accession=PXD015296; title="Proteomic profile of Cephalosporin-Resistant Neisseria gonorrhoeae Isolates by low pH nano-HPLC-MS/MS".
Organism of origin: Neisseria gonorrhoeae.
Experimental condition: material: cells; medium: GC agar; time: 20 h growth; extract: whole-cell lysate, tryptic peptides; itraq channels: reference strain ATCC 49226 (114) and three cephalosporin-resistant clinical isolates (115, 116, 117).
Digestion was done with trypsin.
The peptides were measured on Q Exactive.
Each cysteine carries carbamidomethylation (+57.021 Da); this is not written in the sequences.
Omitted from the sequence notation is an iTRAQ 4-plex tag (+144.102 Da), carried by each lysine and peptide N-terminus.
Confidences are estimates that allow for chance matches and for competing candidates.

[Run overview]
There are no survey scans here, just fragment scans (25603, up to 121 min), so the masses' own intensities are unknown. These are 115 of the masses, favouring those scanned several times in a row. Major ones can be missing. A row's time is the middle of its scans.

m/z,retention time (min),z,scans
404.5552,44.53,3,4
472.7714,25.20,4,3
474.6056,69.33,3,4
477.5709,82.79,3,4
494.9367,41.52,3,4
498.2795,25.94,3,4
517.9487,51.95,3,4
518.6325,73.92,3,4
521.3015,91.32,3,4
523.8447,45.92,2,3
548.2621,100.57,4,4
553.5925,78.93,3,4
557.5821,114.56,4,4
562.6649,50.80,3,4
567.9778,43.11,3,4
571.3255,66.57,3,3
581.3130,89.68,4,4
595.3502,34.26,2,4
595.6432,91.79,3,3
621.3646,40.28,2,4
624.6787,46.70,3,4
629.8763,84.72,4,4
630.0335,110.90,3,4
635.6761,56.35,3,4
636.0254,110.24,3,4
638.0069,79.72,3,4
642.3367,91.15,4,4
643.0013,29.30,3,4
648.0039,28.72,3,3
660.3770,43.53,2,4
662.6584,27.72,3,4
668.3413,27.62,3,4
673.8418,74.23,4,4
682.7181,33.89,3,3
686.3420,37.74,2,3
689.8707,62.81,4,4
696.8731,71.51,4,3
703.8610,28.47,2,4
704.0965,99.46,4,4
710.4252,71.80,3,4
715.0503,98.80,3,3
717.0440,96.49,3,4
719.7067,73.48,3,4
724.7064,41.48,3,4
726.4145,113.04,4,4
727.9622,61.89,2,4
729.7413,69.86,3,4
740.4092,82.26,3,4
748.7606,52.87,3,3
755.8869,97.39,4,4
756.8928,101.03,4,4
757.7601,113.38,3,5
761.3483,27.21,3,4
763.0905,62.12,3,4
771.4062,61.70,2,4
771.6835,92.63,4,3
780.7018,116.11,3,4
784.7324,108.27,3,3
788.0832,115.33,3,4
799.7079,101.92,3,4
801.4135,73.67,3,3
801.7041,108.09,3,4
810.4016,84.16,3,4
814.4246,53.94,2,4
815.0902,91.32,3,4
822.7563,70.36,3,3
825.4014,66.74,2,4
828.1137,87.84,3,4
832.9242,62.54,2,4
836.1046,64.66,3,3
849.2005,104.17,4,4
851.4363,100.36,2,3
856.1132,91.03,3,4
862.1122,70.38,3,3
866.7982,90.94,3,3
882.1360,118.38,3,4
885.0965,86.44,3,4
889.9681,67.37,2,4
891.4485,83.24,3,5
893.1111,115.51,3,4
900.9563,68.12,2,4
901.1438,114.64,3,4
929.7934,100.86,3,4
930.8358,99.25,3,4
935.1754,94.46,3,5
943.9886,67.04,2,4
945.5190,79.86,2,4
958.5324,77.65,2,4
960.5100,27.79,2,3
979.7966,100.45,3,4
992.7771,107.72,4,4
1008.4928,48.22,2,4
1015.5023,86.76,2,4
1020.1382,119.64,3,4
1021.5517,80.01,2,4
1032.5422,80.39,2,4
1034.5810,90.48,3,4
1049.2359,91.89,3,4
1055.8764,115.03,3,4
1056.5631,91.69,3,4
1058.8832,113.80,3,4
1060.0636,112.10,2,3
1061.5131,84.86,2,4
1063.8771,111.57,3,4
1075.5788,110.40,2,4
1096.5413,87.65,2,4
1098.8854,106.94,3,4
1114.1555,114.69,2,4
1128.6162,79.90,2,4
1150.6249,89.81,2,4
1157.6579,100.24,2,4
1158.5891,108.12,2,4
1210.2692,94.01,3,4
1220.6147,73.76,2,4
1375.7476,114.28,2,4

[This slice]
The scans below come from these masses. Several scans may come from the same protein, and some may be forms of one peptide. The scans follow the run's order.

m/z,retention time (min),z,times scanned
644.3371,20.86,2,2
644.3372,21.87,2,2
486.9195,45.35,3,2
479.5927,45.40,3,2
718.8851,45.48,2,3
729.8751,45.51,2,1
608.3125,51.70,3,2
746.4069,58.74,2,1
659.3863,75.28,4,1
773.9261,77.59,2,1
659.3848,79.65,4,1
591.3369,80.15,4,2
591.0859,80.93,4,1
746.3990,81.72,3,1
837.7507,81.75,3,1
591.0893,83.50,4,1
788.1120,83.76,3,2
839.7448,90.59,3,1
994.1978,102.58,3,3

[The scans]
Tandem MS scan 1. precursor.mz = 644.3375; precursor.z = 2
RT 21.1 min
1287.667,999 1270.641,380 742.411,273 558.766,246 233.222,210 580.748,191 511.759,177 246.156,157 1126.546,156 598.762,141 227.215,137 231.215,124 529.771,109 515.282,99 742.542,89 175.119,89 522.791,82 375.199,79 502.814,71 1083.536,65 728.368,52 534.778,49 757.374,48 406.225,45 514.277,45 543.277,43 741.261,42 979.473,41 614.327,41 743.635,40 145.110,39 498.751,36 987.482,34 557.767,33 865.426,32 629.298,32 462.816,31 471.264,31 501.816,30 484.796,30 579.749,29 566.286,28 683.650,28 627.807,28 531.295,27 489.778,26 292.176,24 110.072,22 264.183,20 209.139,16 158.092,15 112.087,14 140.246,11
Candidate peptides:
#1 FNHVDREAR (99%)
Explained peaks: 1287.667 [precursor] | 246.156 [y2] | 515.282 [a3] | 175.119 [y1] | 375.199 [y3] | 728.368 [y6-NH3] | 757.374 [b5] | 406.225 [b2] | 514.277 [y4-NH3] | 543.277 [b3] | 979.473 [y8-NH3] | 145.110 [tag ion] | 498.751 [y8(2+)] | 865.426 [y7-NH3] | 629.298 [y5-NH3] | 531.295 [y4] | 292.176 [b1] | 110.072 [imm. H] | 264.183 [a1] | 158.092 [y1-NH3] | 112.087 [imm. R-NH3]

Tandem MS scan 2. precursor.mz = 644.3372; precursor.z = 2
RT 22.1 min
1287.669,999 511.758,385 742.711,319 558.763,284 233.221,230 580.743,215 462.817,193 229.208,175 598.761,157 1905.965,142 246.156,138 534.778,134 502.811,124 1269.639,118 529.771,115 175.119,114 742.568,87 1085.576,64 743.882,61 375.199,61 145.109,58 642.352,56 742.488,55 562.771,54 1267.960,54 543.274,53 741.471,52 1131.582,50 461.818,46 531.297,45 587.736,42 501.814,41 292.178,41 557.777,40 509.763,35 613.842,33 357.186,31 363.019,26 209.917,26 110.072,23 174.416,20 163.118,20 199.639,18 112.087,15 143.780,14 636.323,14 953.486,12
The same precursor as scan 1. Shared peaks include scan 1's b1, b3, y1, y2, y3 and y4.
Candidate peptides:
#1 FNHVDREAR (90%)
Explained peaks: 1287.669 [precursor] | 246.156 [y2] | 175.119 [y1] | 375.199 [y3] | 145.109 [tag ion] | 642.352 [b4] | 543.274 [b3] | 531.297 [y4] | 292.178 [b1] | 357.186 [y3-H2O] | 110.072 [imm. H] | 112.087 [imm. R-NH3]

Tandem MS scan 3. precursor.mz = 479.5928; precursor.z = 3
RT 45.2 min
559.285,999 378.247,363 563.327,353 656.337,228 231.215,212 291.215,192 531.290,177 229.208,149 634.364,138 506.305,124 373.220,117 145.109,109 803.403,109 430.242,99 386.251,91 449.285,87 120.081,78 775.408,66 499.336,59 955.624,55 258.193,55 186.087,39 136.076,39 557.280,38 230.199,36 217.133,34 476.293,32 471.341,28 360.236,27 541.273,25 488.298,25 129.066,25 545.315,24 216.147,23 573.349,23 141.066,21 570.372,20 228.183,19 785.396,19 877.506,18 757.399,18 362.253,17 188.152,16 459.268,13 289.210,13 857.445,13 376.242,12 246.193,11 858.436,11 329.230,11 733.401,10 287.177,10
Candidate peptides:
#1 IDGEPFAGGASK (99%)
Explained peaks: 559.285 [b4] | 378.247 [y2] | 563.327 [y5] | 656.337 [b5] | 291.215 [y1] | 531.290 [a4] | 634.364 [y6] | 506.305 [y4] | 373.220 [b2] | 145.109 [tag ion] | 803.403 [b6] | 430.242 [b3] | 449.285 [y3] | 120.081 [imm. F] | 775.408 [a6] | 258.193 [b1] | 186.087 [internal AGG] | 230.199 [a1] | 360.236 [y2-H2O] | 541.273 [b4-H2O] | 488.298 [y4-H2O] | 129.066 [internal AG] | 545.315 [y5-H2O] | 785.396 [b6-H2O]

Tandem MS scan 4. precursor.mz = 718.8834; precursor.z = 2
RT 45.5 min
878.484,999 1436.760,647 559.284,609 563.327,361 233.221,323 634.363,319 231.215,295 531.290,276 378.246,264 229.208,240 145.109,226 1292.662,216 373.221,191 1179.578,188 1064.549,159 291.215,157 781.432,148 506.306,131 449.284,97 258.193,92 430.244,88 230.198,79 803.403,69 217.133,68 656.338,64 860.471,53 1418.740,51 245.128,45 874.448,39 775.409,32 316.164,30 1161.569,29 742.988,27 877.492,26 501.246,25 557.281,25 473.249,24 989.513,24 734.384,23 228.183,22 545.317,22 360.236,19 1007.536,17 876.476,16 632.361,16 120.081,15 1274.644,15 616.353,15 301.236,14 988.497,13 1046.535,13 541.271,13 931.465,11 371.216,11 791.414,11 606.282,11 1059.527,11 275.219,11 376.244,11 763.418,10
Same neutral mass as scan 3, in a different charge state and at about the same time. The peaks in common include that scan's b5, b6, y1, y2, y3, y4, y5 and y6.
Candidate peptides:
#1 IDGEPFAGGASK (99%)
Explained peaks: 878.484 [y8] | 1436.760 [precursor] | 559.284 [b4] | 563.327 [y5] | 634.363 [y6] | 531.290 [a4] | 378.246 [y2] | 145.109 [tag ion] | 373.221 [b2] | 1179.578 [y11] | 1064.549 [y10] | 291.215 [y1] | 781.432 [y7] | 506.306 [y4] | 449.284 [y3] | 258.193 [b1] | 430.244 [b3] | 230.198 [a1] | 803.403 [b6] | 217.133 [internal PF-CO] | 656.338 [b5] | 860.471 [y8-H2O] | 245.128 [internal PF] | 874.448 [b7] | 775.409 [a6] | 316.164 [internal PFA] | 1161.569 [y11-H2O] | 501.246 [internal PFAGGA] | 989.513 [y9-H2O] | 545.317 [y5-H2O] | 360.236 [y2-H2O] | 1007.536 [y9] | 120.081 [imm. F] | 616.353 [y6-H2O] | 1046.535 [y10-H2O] | 541.271 [b4-H2O] | 931.465 [b8] | 1059.527 [b10] | 763.418 [y7-H2O]

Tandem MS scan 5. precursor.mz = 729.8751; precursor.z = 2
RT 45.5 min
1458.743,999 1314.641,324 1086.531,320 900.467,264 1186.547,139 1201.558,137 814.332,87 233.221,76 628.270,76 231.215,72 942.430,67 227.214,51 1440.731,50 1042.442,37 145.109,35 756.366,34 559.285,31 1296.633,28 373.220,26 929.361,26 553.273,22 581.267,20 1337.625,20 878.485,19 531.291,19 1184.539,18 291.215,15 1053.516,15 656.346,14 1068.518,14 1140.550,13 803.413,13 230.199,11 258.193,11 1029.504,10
Candidate peptides: no confident match

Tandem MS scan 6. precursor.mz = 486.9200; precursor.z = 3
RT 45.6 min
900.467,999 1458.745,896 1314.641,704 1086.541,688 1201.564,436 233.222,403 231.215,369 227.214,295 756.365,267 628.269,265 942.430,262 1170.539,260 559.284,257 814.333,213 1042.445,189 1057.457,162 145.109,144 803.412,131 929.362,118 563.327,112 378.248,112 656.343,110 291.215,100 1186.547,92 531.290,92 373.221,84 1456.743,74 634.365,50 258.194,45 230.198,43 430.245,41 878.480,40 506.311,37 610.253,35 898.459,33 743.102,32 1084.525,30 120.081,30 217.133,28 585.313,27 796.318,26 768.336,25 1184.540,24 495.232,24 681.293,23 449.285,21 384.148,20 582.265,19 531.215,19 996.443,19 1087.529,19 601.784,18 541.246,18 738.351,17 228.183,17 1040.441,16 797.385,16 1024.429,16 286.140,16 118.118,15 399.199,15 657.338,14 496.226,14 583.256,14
Candidate peptides: no confident match

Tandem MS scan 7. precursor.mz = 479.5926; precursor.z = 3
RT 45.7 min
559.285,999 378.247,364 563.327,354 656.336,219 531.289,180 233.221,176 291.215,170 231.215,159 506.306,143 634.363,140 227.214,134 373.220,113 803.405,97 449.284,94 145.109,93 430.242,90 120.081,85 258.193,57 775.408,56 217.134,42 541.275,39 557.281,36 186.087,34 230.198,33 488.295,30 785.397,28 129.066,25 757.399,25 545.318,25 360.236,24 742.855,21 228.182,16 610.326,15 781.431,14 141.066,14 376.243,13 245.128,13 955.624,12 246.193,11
The same precursor as scan 3. Shared peaks include that scan's b5, b6, y1, y2, y3, y4, y5 and y6.
Candidate peptides:
#1 IDGEPFAGGASK (99%)
Explained peaks: 559.285 [b4] | 378.247 [y2] | 563.327 [y5] | 656.336 [b5] | 531.289 [a4] | 291.215 [y1] | 506.306 [y4] | 634.363 [y6] | 373.220 [b2] | 803.405 [b6] | 449.284 [y3] | 145.109 [tag ion] | 430.242 [b3] | 120.081 [imm. F] | 258.193 [b1] | 775.408 [a6] | 217.134 [internal PF-CO] | 541.275 [b4-H2O] | 186.087 [internal AGG] | 230.198 [a1] | 488.295 [y4-H2O] | 785.397 [b6-H2O] | 129.066 [internal AG] | 545.318 [y5-H2O] | 360.236 [y2-H2O] | 781.431 [y7] | 245.128 [internal PF]

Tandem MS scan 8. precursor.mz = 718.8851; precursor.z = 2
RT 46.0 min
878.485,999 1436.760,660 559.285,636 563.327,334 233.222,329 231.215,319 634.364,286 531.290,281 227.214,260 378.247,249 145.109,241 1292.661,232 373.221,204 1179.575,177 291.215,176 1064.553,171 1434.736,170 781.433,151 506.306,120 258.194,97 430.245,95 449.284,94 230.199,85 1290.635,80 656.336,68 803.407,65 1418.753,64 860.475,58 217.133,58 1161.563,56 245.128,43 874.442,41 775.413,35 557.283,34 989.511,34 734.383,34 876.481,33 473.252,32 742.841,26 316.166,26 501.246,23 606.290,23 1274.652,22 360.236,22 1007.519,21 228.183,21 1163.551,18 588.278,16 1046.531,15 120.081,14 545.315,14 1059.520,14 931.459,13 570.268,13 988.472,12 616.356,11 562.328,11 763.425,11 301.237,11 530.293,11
Same neutral mass as scan 7, in a different charge state and at about the same time. The peaks in common include that scan's b6, y1, y2, y3, y4, y5, y6 and y7.
Candidate peptides:
#1 IDGEPFAGGASK (99%)
Explained peaks: 878.485 [y8] | 1436.760 [precursor] | 559.285 [b4] | 563.327 [y5] | 634.364 [y6] | 531.290 [a4] | 378.247 [y2] | 145.109 [tag ion] | 373.221 [b2] | 1179.575 [y11] | 291.215 [y1] | 1064.553 [y10] | 781.433 [y7] | 506.306 [y4] | 258.194 [b1] | 430.245 [b3] | 449.284 [y3] | 230.199 [a1] | 656.336 [b5] | 803.407 [b6] | 860.475 [y8-H2O] | 217.133 [internal PF-CO] | 1161.563 [y11-H2O] | 245.128 [internal PF] | 874.442 [b7] | 775.413 [a6] | 989.511 [y9-H2O] | 316.166 [internal PFA] | 501.246 [internal PFAGGA] | 360.236 [y2-H2O] | 1007.519 [y9] | 1046.531 [y10-H2O] | 120.081 [imm. F] | 545.315 [y5-H2O] | 1059.520 [b10] | 931.459 [b8] | 616.356 [y6-H2O] | 763.425 [y7-H2O]

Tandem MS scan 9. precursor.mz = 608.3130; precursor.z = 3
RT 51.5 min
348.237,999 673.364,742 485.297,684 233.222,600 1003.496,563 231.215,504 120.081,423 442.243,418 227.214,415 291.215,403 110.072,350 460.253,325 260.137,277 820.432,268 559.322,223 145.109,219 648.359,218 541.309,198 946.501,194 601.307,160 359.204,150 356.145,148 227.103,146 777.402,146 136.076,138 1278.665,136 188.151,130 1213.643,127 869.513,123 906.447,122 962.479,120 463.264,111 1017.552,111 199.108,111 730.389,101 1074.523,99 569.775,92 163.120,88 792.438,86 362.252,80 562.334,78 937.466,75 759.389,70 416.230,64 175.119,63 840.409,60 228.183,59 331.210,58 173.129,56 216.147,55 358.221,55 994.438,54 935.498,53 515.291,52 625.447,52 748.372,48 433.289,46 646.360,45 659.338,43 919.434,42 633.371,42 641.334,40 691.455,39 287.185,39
Candidate peptides:
#1 DVTVNFPEEYHGK (99%)
Explained peaks: 348.237 [y2] | 673.364 [b5] | 485.297 [y3] | 1003.496 [y7] | 120.081 [imm. F] | 442.243 [b3-H2O] | 291.215 [y1] | 110.072 [imm. H] | 460.253 [b3] | 260.137 [b1] | 820.432 [b6] | 559.322 [b4] | 145.109 [tag ion] | 648.359 [y4] | 541.309 [b4-H2O] | 359.204 [b2] | 356.145 [internal PEE] | 227.103 [internal PE] | 777.402 [y5] | 136.076 [imm. Y] | 906.447 [y6] | 199.108 [internal PE-CO] | 792.438 [a6] | 759.389 [y5-H2O] | 331.210 [a2]

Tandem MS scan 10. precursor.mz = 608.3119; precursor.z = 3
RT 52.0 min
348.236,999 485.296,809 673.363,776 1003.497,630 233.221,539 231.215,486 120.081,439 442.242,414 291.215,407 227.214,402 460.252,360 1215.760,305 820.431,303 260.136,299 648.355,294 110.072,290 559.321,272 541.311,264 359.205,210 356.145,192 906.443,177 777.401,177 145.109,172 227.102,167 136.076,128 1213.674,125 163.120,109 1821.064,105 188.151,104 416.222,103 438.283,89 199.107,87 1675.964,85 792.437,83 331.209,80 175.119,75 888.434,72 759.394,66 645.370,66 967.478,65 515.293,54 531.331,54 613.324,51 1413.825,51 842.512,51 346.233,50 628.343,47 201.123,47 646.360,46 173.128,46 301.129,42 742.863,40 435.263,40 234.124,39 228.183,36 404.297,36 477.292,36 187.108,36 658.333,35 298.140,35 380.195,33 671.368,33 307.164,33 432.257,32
Same precursor as scan 9. Recurring here: scan 9's b6, y1, y2, y3, y4, y5, y6 and y7.
Candidate peptides:
#1 DVTVNFPEEYHGK (99%)
Explained peaks: 348.236 [y2] | 485.296 [y3] | 673.363 [b5] | 1003.497 [y7] | 120.081 [imm. F] | 442.242 [b3-H2O] | 291.215 [y1] | 460.252 [b3] | 820.431 [b6] | 260.136 [b1] | 648.355 [y4] | 110.072 [imm. H] | 559.321 [b4] | 541.311 [b4-H2O] | 359.205 [b2] | 356.145 [internal PEE] | 906.443 [y6] | 777.401 [y5] | 145.109 [tag ion] | 227.102 [internal PE] | 136.076 [imm. Y] | 199.107 [internal PE-CO] | 792.437 [a6] | 331.209 [a2] | 888.434 [y6-H2O] | 759.394 [y5-H2O] | 645.370 [a5] | 201.123 [internal VT] | 173.128 [internal VT-CO] | 301.129 [internal YH] | 380.195 [y5-H2O(2+)] | 432.257 [a3]

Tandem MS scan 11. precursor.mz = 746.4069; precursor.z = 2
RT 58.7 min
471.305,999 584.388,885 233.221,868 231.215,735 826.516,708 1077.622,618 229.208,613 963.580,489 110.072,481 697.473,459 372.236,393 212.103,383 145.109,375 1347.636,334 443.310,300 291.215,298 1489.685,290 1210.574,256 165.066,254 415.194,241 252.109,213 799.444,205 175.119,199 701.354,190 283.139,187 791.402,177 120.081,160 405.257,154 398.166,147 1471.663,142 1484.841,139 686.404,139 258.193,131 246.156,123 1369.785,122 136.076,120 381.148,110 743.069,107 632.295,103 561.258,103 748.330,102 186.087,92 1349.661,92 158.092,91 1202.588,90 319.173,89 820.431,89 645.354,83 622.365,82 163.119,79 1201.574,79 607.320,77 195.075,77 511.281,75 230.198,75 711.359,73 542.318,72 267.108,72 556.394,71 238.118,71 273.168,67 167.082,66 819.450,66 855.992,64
Candidate peptides:
#1 LNVLLEHNPNAN (99%)
Explained peaks: 471.305 [b3] | 584.388 [b4] | 826.516 [b6] | 1077.622 [b8] | 963.580 [b7] | 110.072 [imm. H] | 697.473 [b5] | 372.236 [b2] | 145.109 [tag ion] | 443.310 [a3] | 415.194 [y4] | 283.139 [internal PNA] | 258.193 [b1] | 186.087 [y2-H2O] | 230.198 [a1] | 556.394 [a4]

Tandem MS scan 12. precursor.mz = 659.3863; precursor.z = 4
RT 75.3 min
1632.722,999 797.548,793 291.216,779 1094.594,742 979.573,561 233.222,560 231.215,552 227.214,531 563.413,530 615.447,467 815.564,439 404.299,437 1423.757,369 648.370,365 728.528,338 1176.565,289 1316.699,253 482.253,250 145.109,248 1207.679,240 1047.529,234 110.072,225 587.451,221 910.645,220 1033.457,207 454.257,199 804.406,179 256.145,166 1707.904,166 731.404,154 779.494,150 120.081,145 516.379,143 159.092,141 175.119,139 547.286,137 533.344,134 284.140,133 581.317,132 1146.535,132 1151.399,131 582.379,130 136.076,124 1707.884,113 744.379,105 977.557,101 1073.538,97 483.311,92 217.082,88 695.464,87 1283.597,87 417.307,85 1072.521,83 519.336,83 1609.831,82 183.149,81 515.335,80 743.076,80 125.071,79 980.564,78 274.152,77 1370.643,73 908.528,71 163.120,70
Candidate peptides:
#1 KVVLSLPWSEIN(+0.98)AETDKK (99%)
Explained peaks: 797.548 [b5-H2O] | 291.216 [y1] | 1094.594 [y7] | 979.573 [y6] | 563.413 [y2] | 615.447 [b3] | 815.564 [b5] | 1423.757 [y10] | 728.528 [b4] | 145.109 [tag ion] | 1207.679 [y8] | 587.451 [a3] | 910.645 [b6-H2O] | 256.145 [internal PW-CO] | 779.494 [y4] | 516.379 [b2] | 159.092 [imm. W] | 284.140 [internal PW] | 217.082 [internal SE] | 417.307 [b1] | 1609.831 [y11] | 908.528 [y5]

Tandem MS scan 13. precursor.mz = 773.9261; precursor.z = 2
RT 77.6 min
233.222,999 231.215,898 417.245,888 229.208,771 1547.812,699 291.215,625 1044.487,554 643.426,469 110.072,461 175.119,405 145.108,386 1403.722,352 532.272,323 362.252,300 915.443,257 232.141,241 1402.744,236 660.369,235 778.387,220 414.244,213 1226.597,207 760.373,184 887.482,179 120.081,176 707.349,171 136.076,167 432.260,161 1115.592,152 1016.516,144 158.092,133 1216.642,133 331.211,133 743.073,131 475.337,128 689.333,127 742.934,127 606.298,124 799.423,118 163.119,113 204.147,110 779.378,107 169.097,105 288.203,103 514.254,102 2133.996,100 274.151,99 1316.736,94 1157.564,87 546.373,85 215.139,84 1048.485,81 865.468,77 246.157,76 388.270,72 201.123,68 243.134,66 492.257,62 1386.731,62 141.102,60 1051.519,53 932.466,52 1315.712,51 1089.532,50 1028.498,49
Candidate peptides:
#1 SVTVEILEN(+0.98)LER (98%)
Explained peaks: 417.245 [y3] | 175.119 [y1] | 145.108 [tag ion] | 532.272 [y4] | 232.141 [b1] | 660.369 [b5] | 414.244 [b3-H2O] | 887.482 [y7] | 432.260 [b3] | 1115.592 [y9] | 158.092 [y1-NH3] | 1216.642 [y10] | 331.211 [b2] | 204.147 [a1] | 1315.712 [y11]

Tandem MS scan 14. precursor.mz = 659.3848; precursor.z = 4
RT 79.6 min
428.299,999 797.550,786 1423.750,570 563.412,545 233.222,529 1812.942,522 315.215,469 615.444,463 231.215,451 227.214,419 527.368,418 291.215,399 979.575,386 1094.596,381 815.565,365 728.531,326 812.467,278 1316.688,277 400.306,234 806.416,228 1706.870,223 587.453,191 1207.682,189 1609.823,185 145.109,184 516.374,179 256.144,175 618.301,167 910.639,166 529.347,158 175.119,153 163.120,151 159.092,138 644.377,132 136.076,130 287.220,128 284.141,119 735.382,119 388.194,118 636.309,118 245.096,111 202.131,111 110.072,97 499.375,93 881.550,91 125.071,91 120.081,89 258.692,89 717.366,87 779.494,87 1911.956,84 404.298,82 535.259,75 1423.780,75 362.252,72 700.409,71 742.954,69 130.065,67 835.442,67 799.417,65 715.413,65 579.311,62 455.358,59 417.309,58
Same precursor as scan 12, but 4 min later. Recurring here: that scan's y1, y2, y4, y6, y7, y8, y10 and y11.
Candidate peptides:
#1 KVVLSLPWSEIN(+0.98)AETDKK (99%)
Explained peaks: 797.550 [b5-H2O] | 1423.750 [y10] | 563.412 [y2] | 615.444 [b3] | 291.215 [y1] | 979.575 [y6] | 1094.596 [y7] | 815.565 [b5] | 728.531 [b4] | 1706.870 [y12] | 587.453 [a3] | 1207.682 [y8] | 1609.823 [y11] | 145.109 [tag ion] | 516.374 [b2] | 256.144 [internal PW-CO] | 910.639 [b6-H2O] | 159.092 [imm. W] | 284.141 [internal PW] | 258.692 [b2(2+)] | 779.494 [y4] | 417.309 [b1]

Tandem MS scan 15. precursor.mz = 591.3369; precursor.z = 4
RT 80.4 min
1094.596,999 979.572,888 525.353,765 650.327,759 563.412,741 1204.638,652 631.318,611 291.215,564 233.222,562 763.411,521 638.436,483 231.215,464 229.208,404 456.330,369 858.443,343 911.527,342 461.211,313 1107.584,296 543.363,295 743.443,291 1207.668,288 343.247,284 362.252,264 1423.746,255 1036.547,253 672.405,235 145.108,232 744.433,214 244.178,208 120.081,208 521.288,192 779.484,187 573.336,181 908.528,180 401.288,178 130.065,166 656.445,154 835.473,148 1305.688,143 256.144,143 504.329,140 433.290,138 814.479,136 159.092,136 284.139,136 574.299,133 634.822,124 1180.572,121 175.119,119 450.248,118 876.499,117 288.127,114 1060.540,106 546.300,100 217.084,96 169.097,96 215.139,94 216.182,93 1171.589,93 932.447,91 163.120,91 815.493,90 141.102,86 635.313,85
Relative to scan 14, the neutral mass is about 272.19 Da lighter. Recurring here: that scan's y1, y2, y4, y6, y7, y8 and y10. Moved by the same mass: that scan's b2 to 244.178 (b1 here), b3 to 343.247 (b2 here), b4 to 456.330 (b3 here), b5 to 543.363 (b4 here).
Candidate peptides:
#1 VVLSLPWSEIN(+0.98)AETDKK (98%)
Explained peaks: 1094.596 [y7] | 979.572 [y6] | 525.353 [b4-H2O] | 563.412 [y2] | 291.215 [y1] | 638.436 [b5-H2O] | 456.330 [b3] | 543.363 [b4] | 1207.668 [y8] | 343.247 [b2] | 1423.746 [y10] | 145.108 [tag ion] | 244.178 [b1] | 779.484 [y4] | 908.528 [y5] | 656.445 [b5] | 256.144 [internal PW-CO] | 159.092 [imm. W] | 284.139 [internal PW] | 217.084 [internal SE] | 216.182 [a1]

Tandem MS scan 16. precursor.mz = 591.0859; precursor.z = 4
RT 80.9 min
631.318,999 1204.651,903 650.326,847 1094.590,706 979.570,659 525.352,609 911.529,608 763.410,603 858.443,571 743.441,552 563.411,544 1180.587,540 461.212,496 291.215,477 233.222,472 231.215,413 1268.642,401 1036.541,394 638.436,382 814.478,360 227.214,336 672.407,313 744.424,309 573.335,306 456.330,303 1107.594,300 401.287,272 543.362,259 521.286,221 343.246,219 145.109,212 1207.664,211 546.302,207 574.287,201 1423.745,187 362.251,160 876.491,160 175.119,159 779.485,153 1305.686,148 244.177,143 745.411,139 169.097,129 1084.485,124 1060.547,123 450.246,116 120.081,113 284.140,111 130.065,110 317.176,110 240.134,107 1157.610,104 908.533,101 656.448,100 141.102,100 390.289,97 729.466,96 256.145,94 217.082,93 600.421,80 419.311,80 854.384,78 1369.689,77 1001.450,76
Compared with scan 15, this peptide measures about 1.00 Da lighter. Recurring here: scan 15's b3, b4, b5, y1, y2, y4, y5 and y6.
Candidate peptides:
#1 VVLSLPWSEINAETDKK (90%)
Explained peaks: 979.570 [y6] | 525.352 [b4-H2O] | 563.411 [y2] | 291.215 [y1] | 638.436 [b5-H2O] | 456.330 [b3] | 543.362 [b4] | 343.246 [b2] | 145.109 [tag ion] | 779.485 [y4] | 244.177 [b1] | 908.533 [y5] | 656.448 [b5]

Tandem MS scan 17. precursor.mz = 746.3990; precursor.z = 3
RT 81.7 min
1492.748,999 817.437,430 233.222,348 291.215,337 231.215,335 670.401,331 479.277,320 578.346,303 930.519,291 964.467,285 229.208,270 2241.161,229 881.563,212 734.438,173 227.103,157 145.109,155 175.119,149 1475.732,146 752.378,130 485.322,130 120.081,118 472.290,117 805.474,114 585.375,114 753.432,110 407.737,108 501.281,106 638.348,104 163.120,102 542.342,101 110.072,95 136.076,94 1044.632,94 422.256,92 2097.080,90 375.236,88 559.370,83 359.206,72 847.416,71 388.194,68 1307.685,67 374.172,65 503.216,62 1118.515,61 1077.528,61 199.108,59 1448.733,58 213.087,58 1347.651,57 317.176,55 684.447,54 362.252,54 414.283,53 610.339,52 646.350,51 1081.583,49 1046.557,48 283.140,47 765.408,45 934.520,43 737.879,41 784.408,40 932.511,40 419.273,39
Candidate peptides:
#1 VLGAGQM(+15.99)LPEFEAGVVGMK (99%)
Explained peaks: 817.437 [b7] | 291.215 [y1] | 670.401 [b6] | 479.277 [y3] | 578.346 [y4] | 930.519 [b8] | 734.438 [y6] | 145.109 [tag ion] | 485.322 [b4] | 120.081 [imm. F] | 805.474 [y7] | 542.342 [b5] | 422.256 [y2] | 359.206 [y6-NH3(2+)] | 1307.685 [y11] | 374.172 [internal PEF] | 503.216 [internal PEFE] | 414.283 [b3] | 1081.583 [y9] | 934.520 [y8] | 784.408 [y13(2+)]

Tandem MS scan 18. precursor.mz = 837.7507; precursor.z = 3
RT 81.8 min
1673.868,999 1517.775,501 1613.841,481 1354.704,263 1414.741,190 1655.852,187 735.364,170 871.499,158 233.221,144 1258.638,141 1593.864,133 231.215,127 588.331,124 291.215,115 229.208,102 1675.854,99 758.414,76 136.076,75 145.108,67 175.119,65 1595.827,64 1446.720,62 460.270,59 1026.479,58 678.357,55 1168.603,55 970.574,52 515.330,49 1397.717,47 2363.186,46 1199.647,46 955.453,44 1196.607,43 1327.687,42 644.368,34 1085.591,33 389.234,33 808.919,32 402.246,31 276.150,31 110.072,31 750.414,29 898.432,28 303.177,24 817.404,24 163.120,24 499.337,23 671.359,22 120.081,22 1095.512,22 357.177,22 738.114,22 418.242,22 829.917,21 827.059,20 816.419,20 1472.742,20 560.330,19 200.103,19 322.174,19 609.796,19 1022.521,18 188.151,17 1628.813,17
Candidate peptides:
#1 MIAQM(+15.99)YGASAQNDVINELVQR (99%)
Explained peaks: 1613.841 [y15] | 735.364 [b5] | 871.499 [y7] | 588.331 [b4] | 758.414 [y6] | 136.076 [imm. Y] | 145.108 [tag ion] | 175.119 [y1] | 1595.827 [y15-H2O] | 460.270 [b3] | 1026.479 [b8] | 970.574 [y8] | 515.330 [y4] | 1199.647 [y10] | 955.453 [b7] | 1327.687 [y11] | 644.368 [y5] | 1085.591 [y9] | 389.234 [b2] | 402.246 [y3] | 276.150 [b1] | 898.432 [b6] | 303.177 [y2] | 1095.512 [b9-H2O] | 357.177 [internal INE] | 816.419 [precursor-CH4SO(3+)] | 560.330 [a4]

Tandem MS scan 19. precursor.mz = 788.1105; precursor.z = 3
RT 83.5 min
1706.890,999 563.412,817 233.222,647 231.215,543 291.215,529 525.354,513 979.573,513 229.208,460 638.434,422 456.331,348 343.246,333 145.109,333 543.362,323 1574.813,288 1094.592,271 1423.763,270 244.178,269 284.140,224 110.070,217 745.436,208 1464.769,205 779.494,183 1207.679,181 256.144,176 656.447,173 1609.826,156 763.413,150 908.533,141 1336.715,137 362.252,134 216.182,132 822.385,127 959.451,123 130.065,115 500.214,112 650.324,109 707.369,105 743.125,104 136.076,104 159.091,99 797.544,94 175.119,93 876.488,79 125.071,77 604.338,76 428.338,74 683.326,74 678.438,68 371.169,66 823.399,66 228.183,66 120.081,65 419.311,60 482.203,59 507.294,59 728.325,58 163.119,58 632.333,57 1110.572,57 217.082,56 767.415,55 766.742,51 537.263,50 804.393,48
Same neutral mass as scan 15, at another charge, but 3 min later. Recurring here: scan 15's y1, y2, y4, y5, y6, y7, y8 and y10.
Candidate peptides:
#1 VVLSLPWSEIN(+0.98)AETDKK (99%)
Explained peaks: 1706.890 [y12] | 563.412 [y2] | 291.215 [y1] | 525.354 [b4-H2O] | 979.573 [y6] | 638.434 [b5-H2O] | 456.331 [b3] | 343.246 [b2] | 145.109 [tag ion] | 543.362 [b4] | 1094.592 [y7] | 1423.763 [y10] | 244.178 [b1] | 284.140 [internal PW] | 779.494 [y4] | 1207.679 [y8] | 256.144 [internal PW-CO] | 656.447 [b5] | 1609.826 [y11] | 908.533 [y5] | 1336.715 [y9] | 216.182 [a1] | 500.214 [internal PWSE] | 159.091 [imm. W] | 604.338 [y8(2+)] | 428.338 [a3] | 678.438 [y3] | 371.169 [internal PWS] | 728.325 [internal PWSEIN(+0.98)] | 217.082 [internal SE]

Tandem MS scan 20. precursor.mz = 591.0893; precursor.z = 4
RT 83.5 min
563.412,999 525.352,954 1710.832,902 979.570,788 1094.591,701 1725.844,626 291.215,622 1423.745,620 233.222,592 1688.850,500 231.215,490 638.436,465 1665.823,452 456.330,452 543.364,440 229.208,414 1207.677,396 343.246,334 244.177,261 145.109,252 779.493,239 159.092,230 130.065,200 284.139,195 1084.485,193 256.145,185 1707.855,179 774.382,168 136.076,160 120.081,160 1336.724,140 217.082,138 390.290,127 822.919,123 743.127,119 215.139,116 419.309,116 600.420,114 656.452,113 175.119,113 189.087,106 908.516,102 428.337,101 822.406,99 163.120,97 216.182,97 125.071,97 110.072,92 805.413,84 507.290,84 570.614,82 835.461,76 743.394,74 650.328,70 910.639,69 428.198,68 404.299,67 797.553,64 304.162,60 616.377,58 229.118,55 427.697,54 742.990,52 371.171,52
The same precursor as scan 16, but 3 min later. Recurring here: scan 16's b3, b4, b5, y1, y2, y4, y5 and y6.
Candidate peptides:
#1 VVLSLPWSEINAETDKK (99%)
Explained peaks: 563.412 [y2] | 525.352 [b4-H2O] | 979.570 [y6] | 291.215 [y1] | 1688.850 [y12-NH3] | 638.436 [b5-H2O] | 456.330 [b3] | 543.364 [b4] | 343.246 [b2] | 244.177 [b1] | 145.109 [tag ion] | 779.493 [y4] | 159.092 [imm. W] | 284.139 [internal PW] | 256.145 [internal PW-CO] | 217.082 [internal SE] | 656.452 [b5] | 189.087 [internal SE-CO] | 908.516 [y5] | 428.337 [a3] | 216.182 [a1] | 371.171 [internal PWS]

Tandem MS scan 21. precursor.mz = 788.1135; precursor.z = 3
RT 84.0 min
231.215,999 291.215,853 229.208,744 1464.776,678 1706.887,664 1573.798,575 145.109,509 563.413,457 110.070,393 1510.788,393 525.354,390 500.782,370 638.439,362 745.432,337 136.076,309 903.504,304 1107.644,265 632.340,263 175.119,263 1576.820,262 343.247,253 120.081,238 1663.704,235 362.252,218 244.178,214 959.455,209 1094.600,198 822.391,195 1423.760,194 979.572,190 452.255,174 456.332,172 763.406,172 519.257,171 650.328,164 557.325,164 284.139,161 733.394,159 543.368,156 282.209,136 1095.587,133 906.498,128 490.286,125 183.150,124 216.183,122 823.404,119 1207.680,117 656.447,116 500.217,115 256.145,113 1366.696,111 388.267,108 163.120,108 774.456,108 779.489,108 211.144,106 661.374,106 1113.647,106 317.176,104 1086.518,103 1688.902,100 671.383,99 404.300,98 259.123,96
The same neutral mass as scan 15, at another charge, but 4 min later. The peaks in common include that scan's b5, y1, y2, y4, y6, y7, y8 and y10.
Candidate peptides:
#1 VVLSLPWSEIN(+0.98)AETDKK (99%)
Explained peaks: 291.215 [y1] | 1706.887 [y12] | 145.109 [tag ion] | 563.413 [y2] | 525.354 [b4-H2O] | 638.439 [b5-H2O] | 343.247 [b2] | 244.178 [b1] | 1094.600 [y7] | 1423.760 [y10] | 979.572 [y6] | 456.332 [b3] | 543.368 [b4] | 282.209 [y2(2+)] | 490.286 [y6(2+)] | 216.183 [a1] | 1207.680 [y8] | 656.447 [b5] | 500.217 [internal PWSE] | 779.489 [y4]

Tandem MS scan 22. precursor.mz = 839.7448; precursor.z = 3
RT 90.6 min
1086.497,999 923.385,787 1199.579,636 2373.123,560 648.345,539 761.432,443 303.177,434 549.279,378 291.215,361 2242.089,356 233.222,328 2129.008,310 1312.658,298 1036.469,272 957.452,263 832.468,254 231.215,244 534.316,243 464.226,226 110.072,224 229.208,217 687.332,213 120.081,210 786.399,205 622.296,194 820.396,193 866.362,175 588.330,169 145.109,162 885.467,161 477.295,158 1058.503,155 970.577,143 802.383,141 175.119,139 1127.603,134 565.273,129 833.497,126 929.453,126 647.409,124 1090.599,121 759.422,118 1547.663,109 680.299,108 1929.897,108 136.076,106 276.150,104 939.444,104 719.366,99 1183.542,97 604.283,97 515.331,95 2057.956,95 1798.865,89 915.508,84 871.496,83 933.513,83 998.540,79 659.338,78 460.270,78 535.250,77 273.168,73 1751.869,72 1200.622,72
Against scan 18, this peptide measures about 5.98 Da heavier. Shared peaks include that scan's b1, b3, b4, y1, y2, y4, y7 and y8.
Candidate peptides:
#1 MIAQMYGASAQNDVINELVQR with a sodium ion in place of a proton (+21.982 Da) (unlocalised) (90%)
Explained peaks: 303.177 [y2] | 2242.089 [y20] | 2129.008 [y19] | 588.330 [b4] | 145.109 [tag ion] | 970.577 [y8] | 175.119 [y1] | 1547.663 [b13] | 1929.897 [y17] | 136.076 [imm. Y] | 276.150 [b1] | 939.444 [b7] | 719.366 [b5] | 515.331 [y4] | 2057.956 [y18] | 1798.865 [y16] | 871.496 [y7] | 460.270 [b3]

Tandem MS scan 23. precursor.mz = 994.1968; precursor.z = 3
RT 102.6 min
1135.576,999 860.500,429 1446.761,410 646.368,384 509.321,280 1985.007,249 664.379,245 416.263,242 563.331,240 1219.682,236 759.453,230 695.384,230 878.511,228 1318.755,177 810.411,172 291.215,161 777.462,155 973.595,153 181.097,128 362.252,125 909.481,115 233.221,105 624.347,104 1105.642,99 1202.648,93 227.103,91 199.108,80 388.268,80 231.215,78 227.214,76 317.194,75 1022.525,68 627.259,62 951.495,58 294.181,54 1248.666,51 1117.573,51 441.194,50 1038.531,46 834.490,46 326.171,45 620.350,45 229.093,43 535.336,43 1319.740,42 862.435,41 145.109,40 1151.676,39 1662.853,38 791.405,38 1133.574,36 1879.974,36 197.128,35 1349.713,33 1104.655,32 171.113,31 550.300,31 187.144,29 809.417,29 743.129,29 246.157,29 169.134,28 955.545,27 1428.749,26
Candidate peptides:
#1 TAVFTITLNNVSEPTLPEVDADFAK (99%)
Explained peaks: 1135.576 [y9] | 860.500 [b7-H2O] | 1446.761 [y12] | 646.368 [b5-H2O] | 509.321 [y3] | 664.379 [b5] | 416.263 [b3] | 563.331 [b4] | 1219.682 [b10] | 759.453 [b6-H2O] | 695.384 [y5] | 878.511 [b7] | 1318.755 [b11] | 810.411 [y6] | 291.215 [y1] | 777.462 [b6] | 181.097 [internal PT-H2O] | 362.252 [y2] | 909.481 [y7] | 624.347 [y4] | 1105.642 [b9] | 1202.648 [b10-NH3] | 227.103 [internal EP] | 199.108 [internal PT] | 388.268 [a3] | 317.194 [b2] | 627.259 [internal PEVDAD] | 1248.666 [y10] | 1117.573 [y9-H2O] | 1038.531 [y8] | 326.171 [internal PEV] | 229.093 [internal NN] | 535.336 [a4] | 145.109 [tag ion] | 1349.713 [y11] | 171.113 [internal AV] | 246.157 [b1] | 1428.749 [y12-H2O]

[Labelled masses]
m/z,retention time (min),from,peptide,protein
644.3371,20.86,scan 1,FNHVDREAR,tig
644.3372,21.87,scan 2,FNHVDREAR,tig
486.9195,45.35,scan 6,unassigned,-
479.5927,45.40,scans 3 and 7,IDGEPFAGGASK,a variant or close relative of tig
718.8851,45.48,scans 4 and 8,IDGEPFAGGASK,a variant or close relative of tig
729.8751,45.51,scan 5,unassigned,-
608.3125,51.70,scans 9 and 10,DVTVNFPEEYHGK,tig
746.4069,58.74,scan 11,LNVLLEHNPNAN,Periplasmic protein (A0AB74ES70)
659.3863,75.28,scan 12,KVVLSLPWSEIN(+0.98)AETDKK,tig
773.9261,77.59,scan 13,SVTVEILEN(+0.98)LER,tig
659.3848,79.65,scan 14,KVVLSLPWSEIN(+0.98)AETDKK,tig
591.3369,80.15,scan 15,VVLSLPWSEIN(+0.98)AETDKK,tig
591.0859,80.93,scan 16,VVLSLPWSEINAETDKK,tig
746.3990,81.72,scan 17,VLGAGQM(+15.99)LPEFEAGVVGMK,tig
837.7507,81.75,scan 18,MIAQM(+15.99)YGASAQNDVINELVQR,tig
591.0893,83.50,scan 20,VVLSLPWSEINAETDKK,tig
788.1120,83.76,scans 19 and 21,VVLSLPWSEIN(+0.98)AETDKK,tig
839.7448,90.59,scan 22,"MIAQMYGASAQNDVINELVQR, carrying a sodium ion in place of a proton (+21.982 Da) at an undetermined site",tig
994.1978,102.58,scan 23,TAVFTITLNNVSEPTLPEVDADFAK,tig

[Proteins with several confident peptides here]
- Scans 1, 2, 3, 4, 7, 8, 9, 10, 12, 13, 14, 15, 16, 17, 18, 19, 20, 21, 22 and 23: 9 peptides of Trigger factor (tig, Q5F915) or of its close relatives.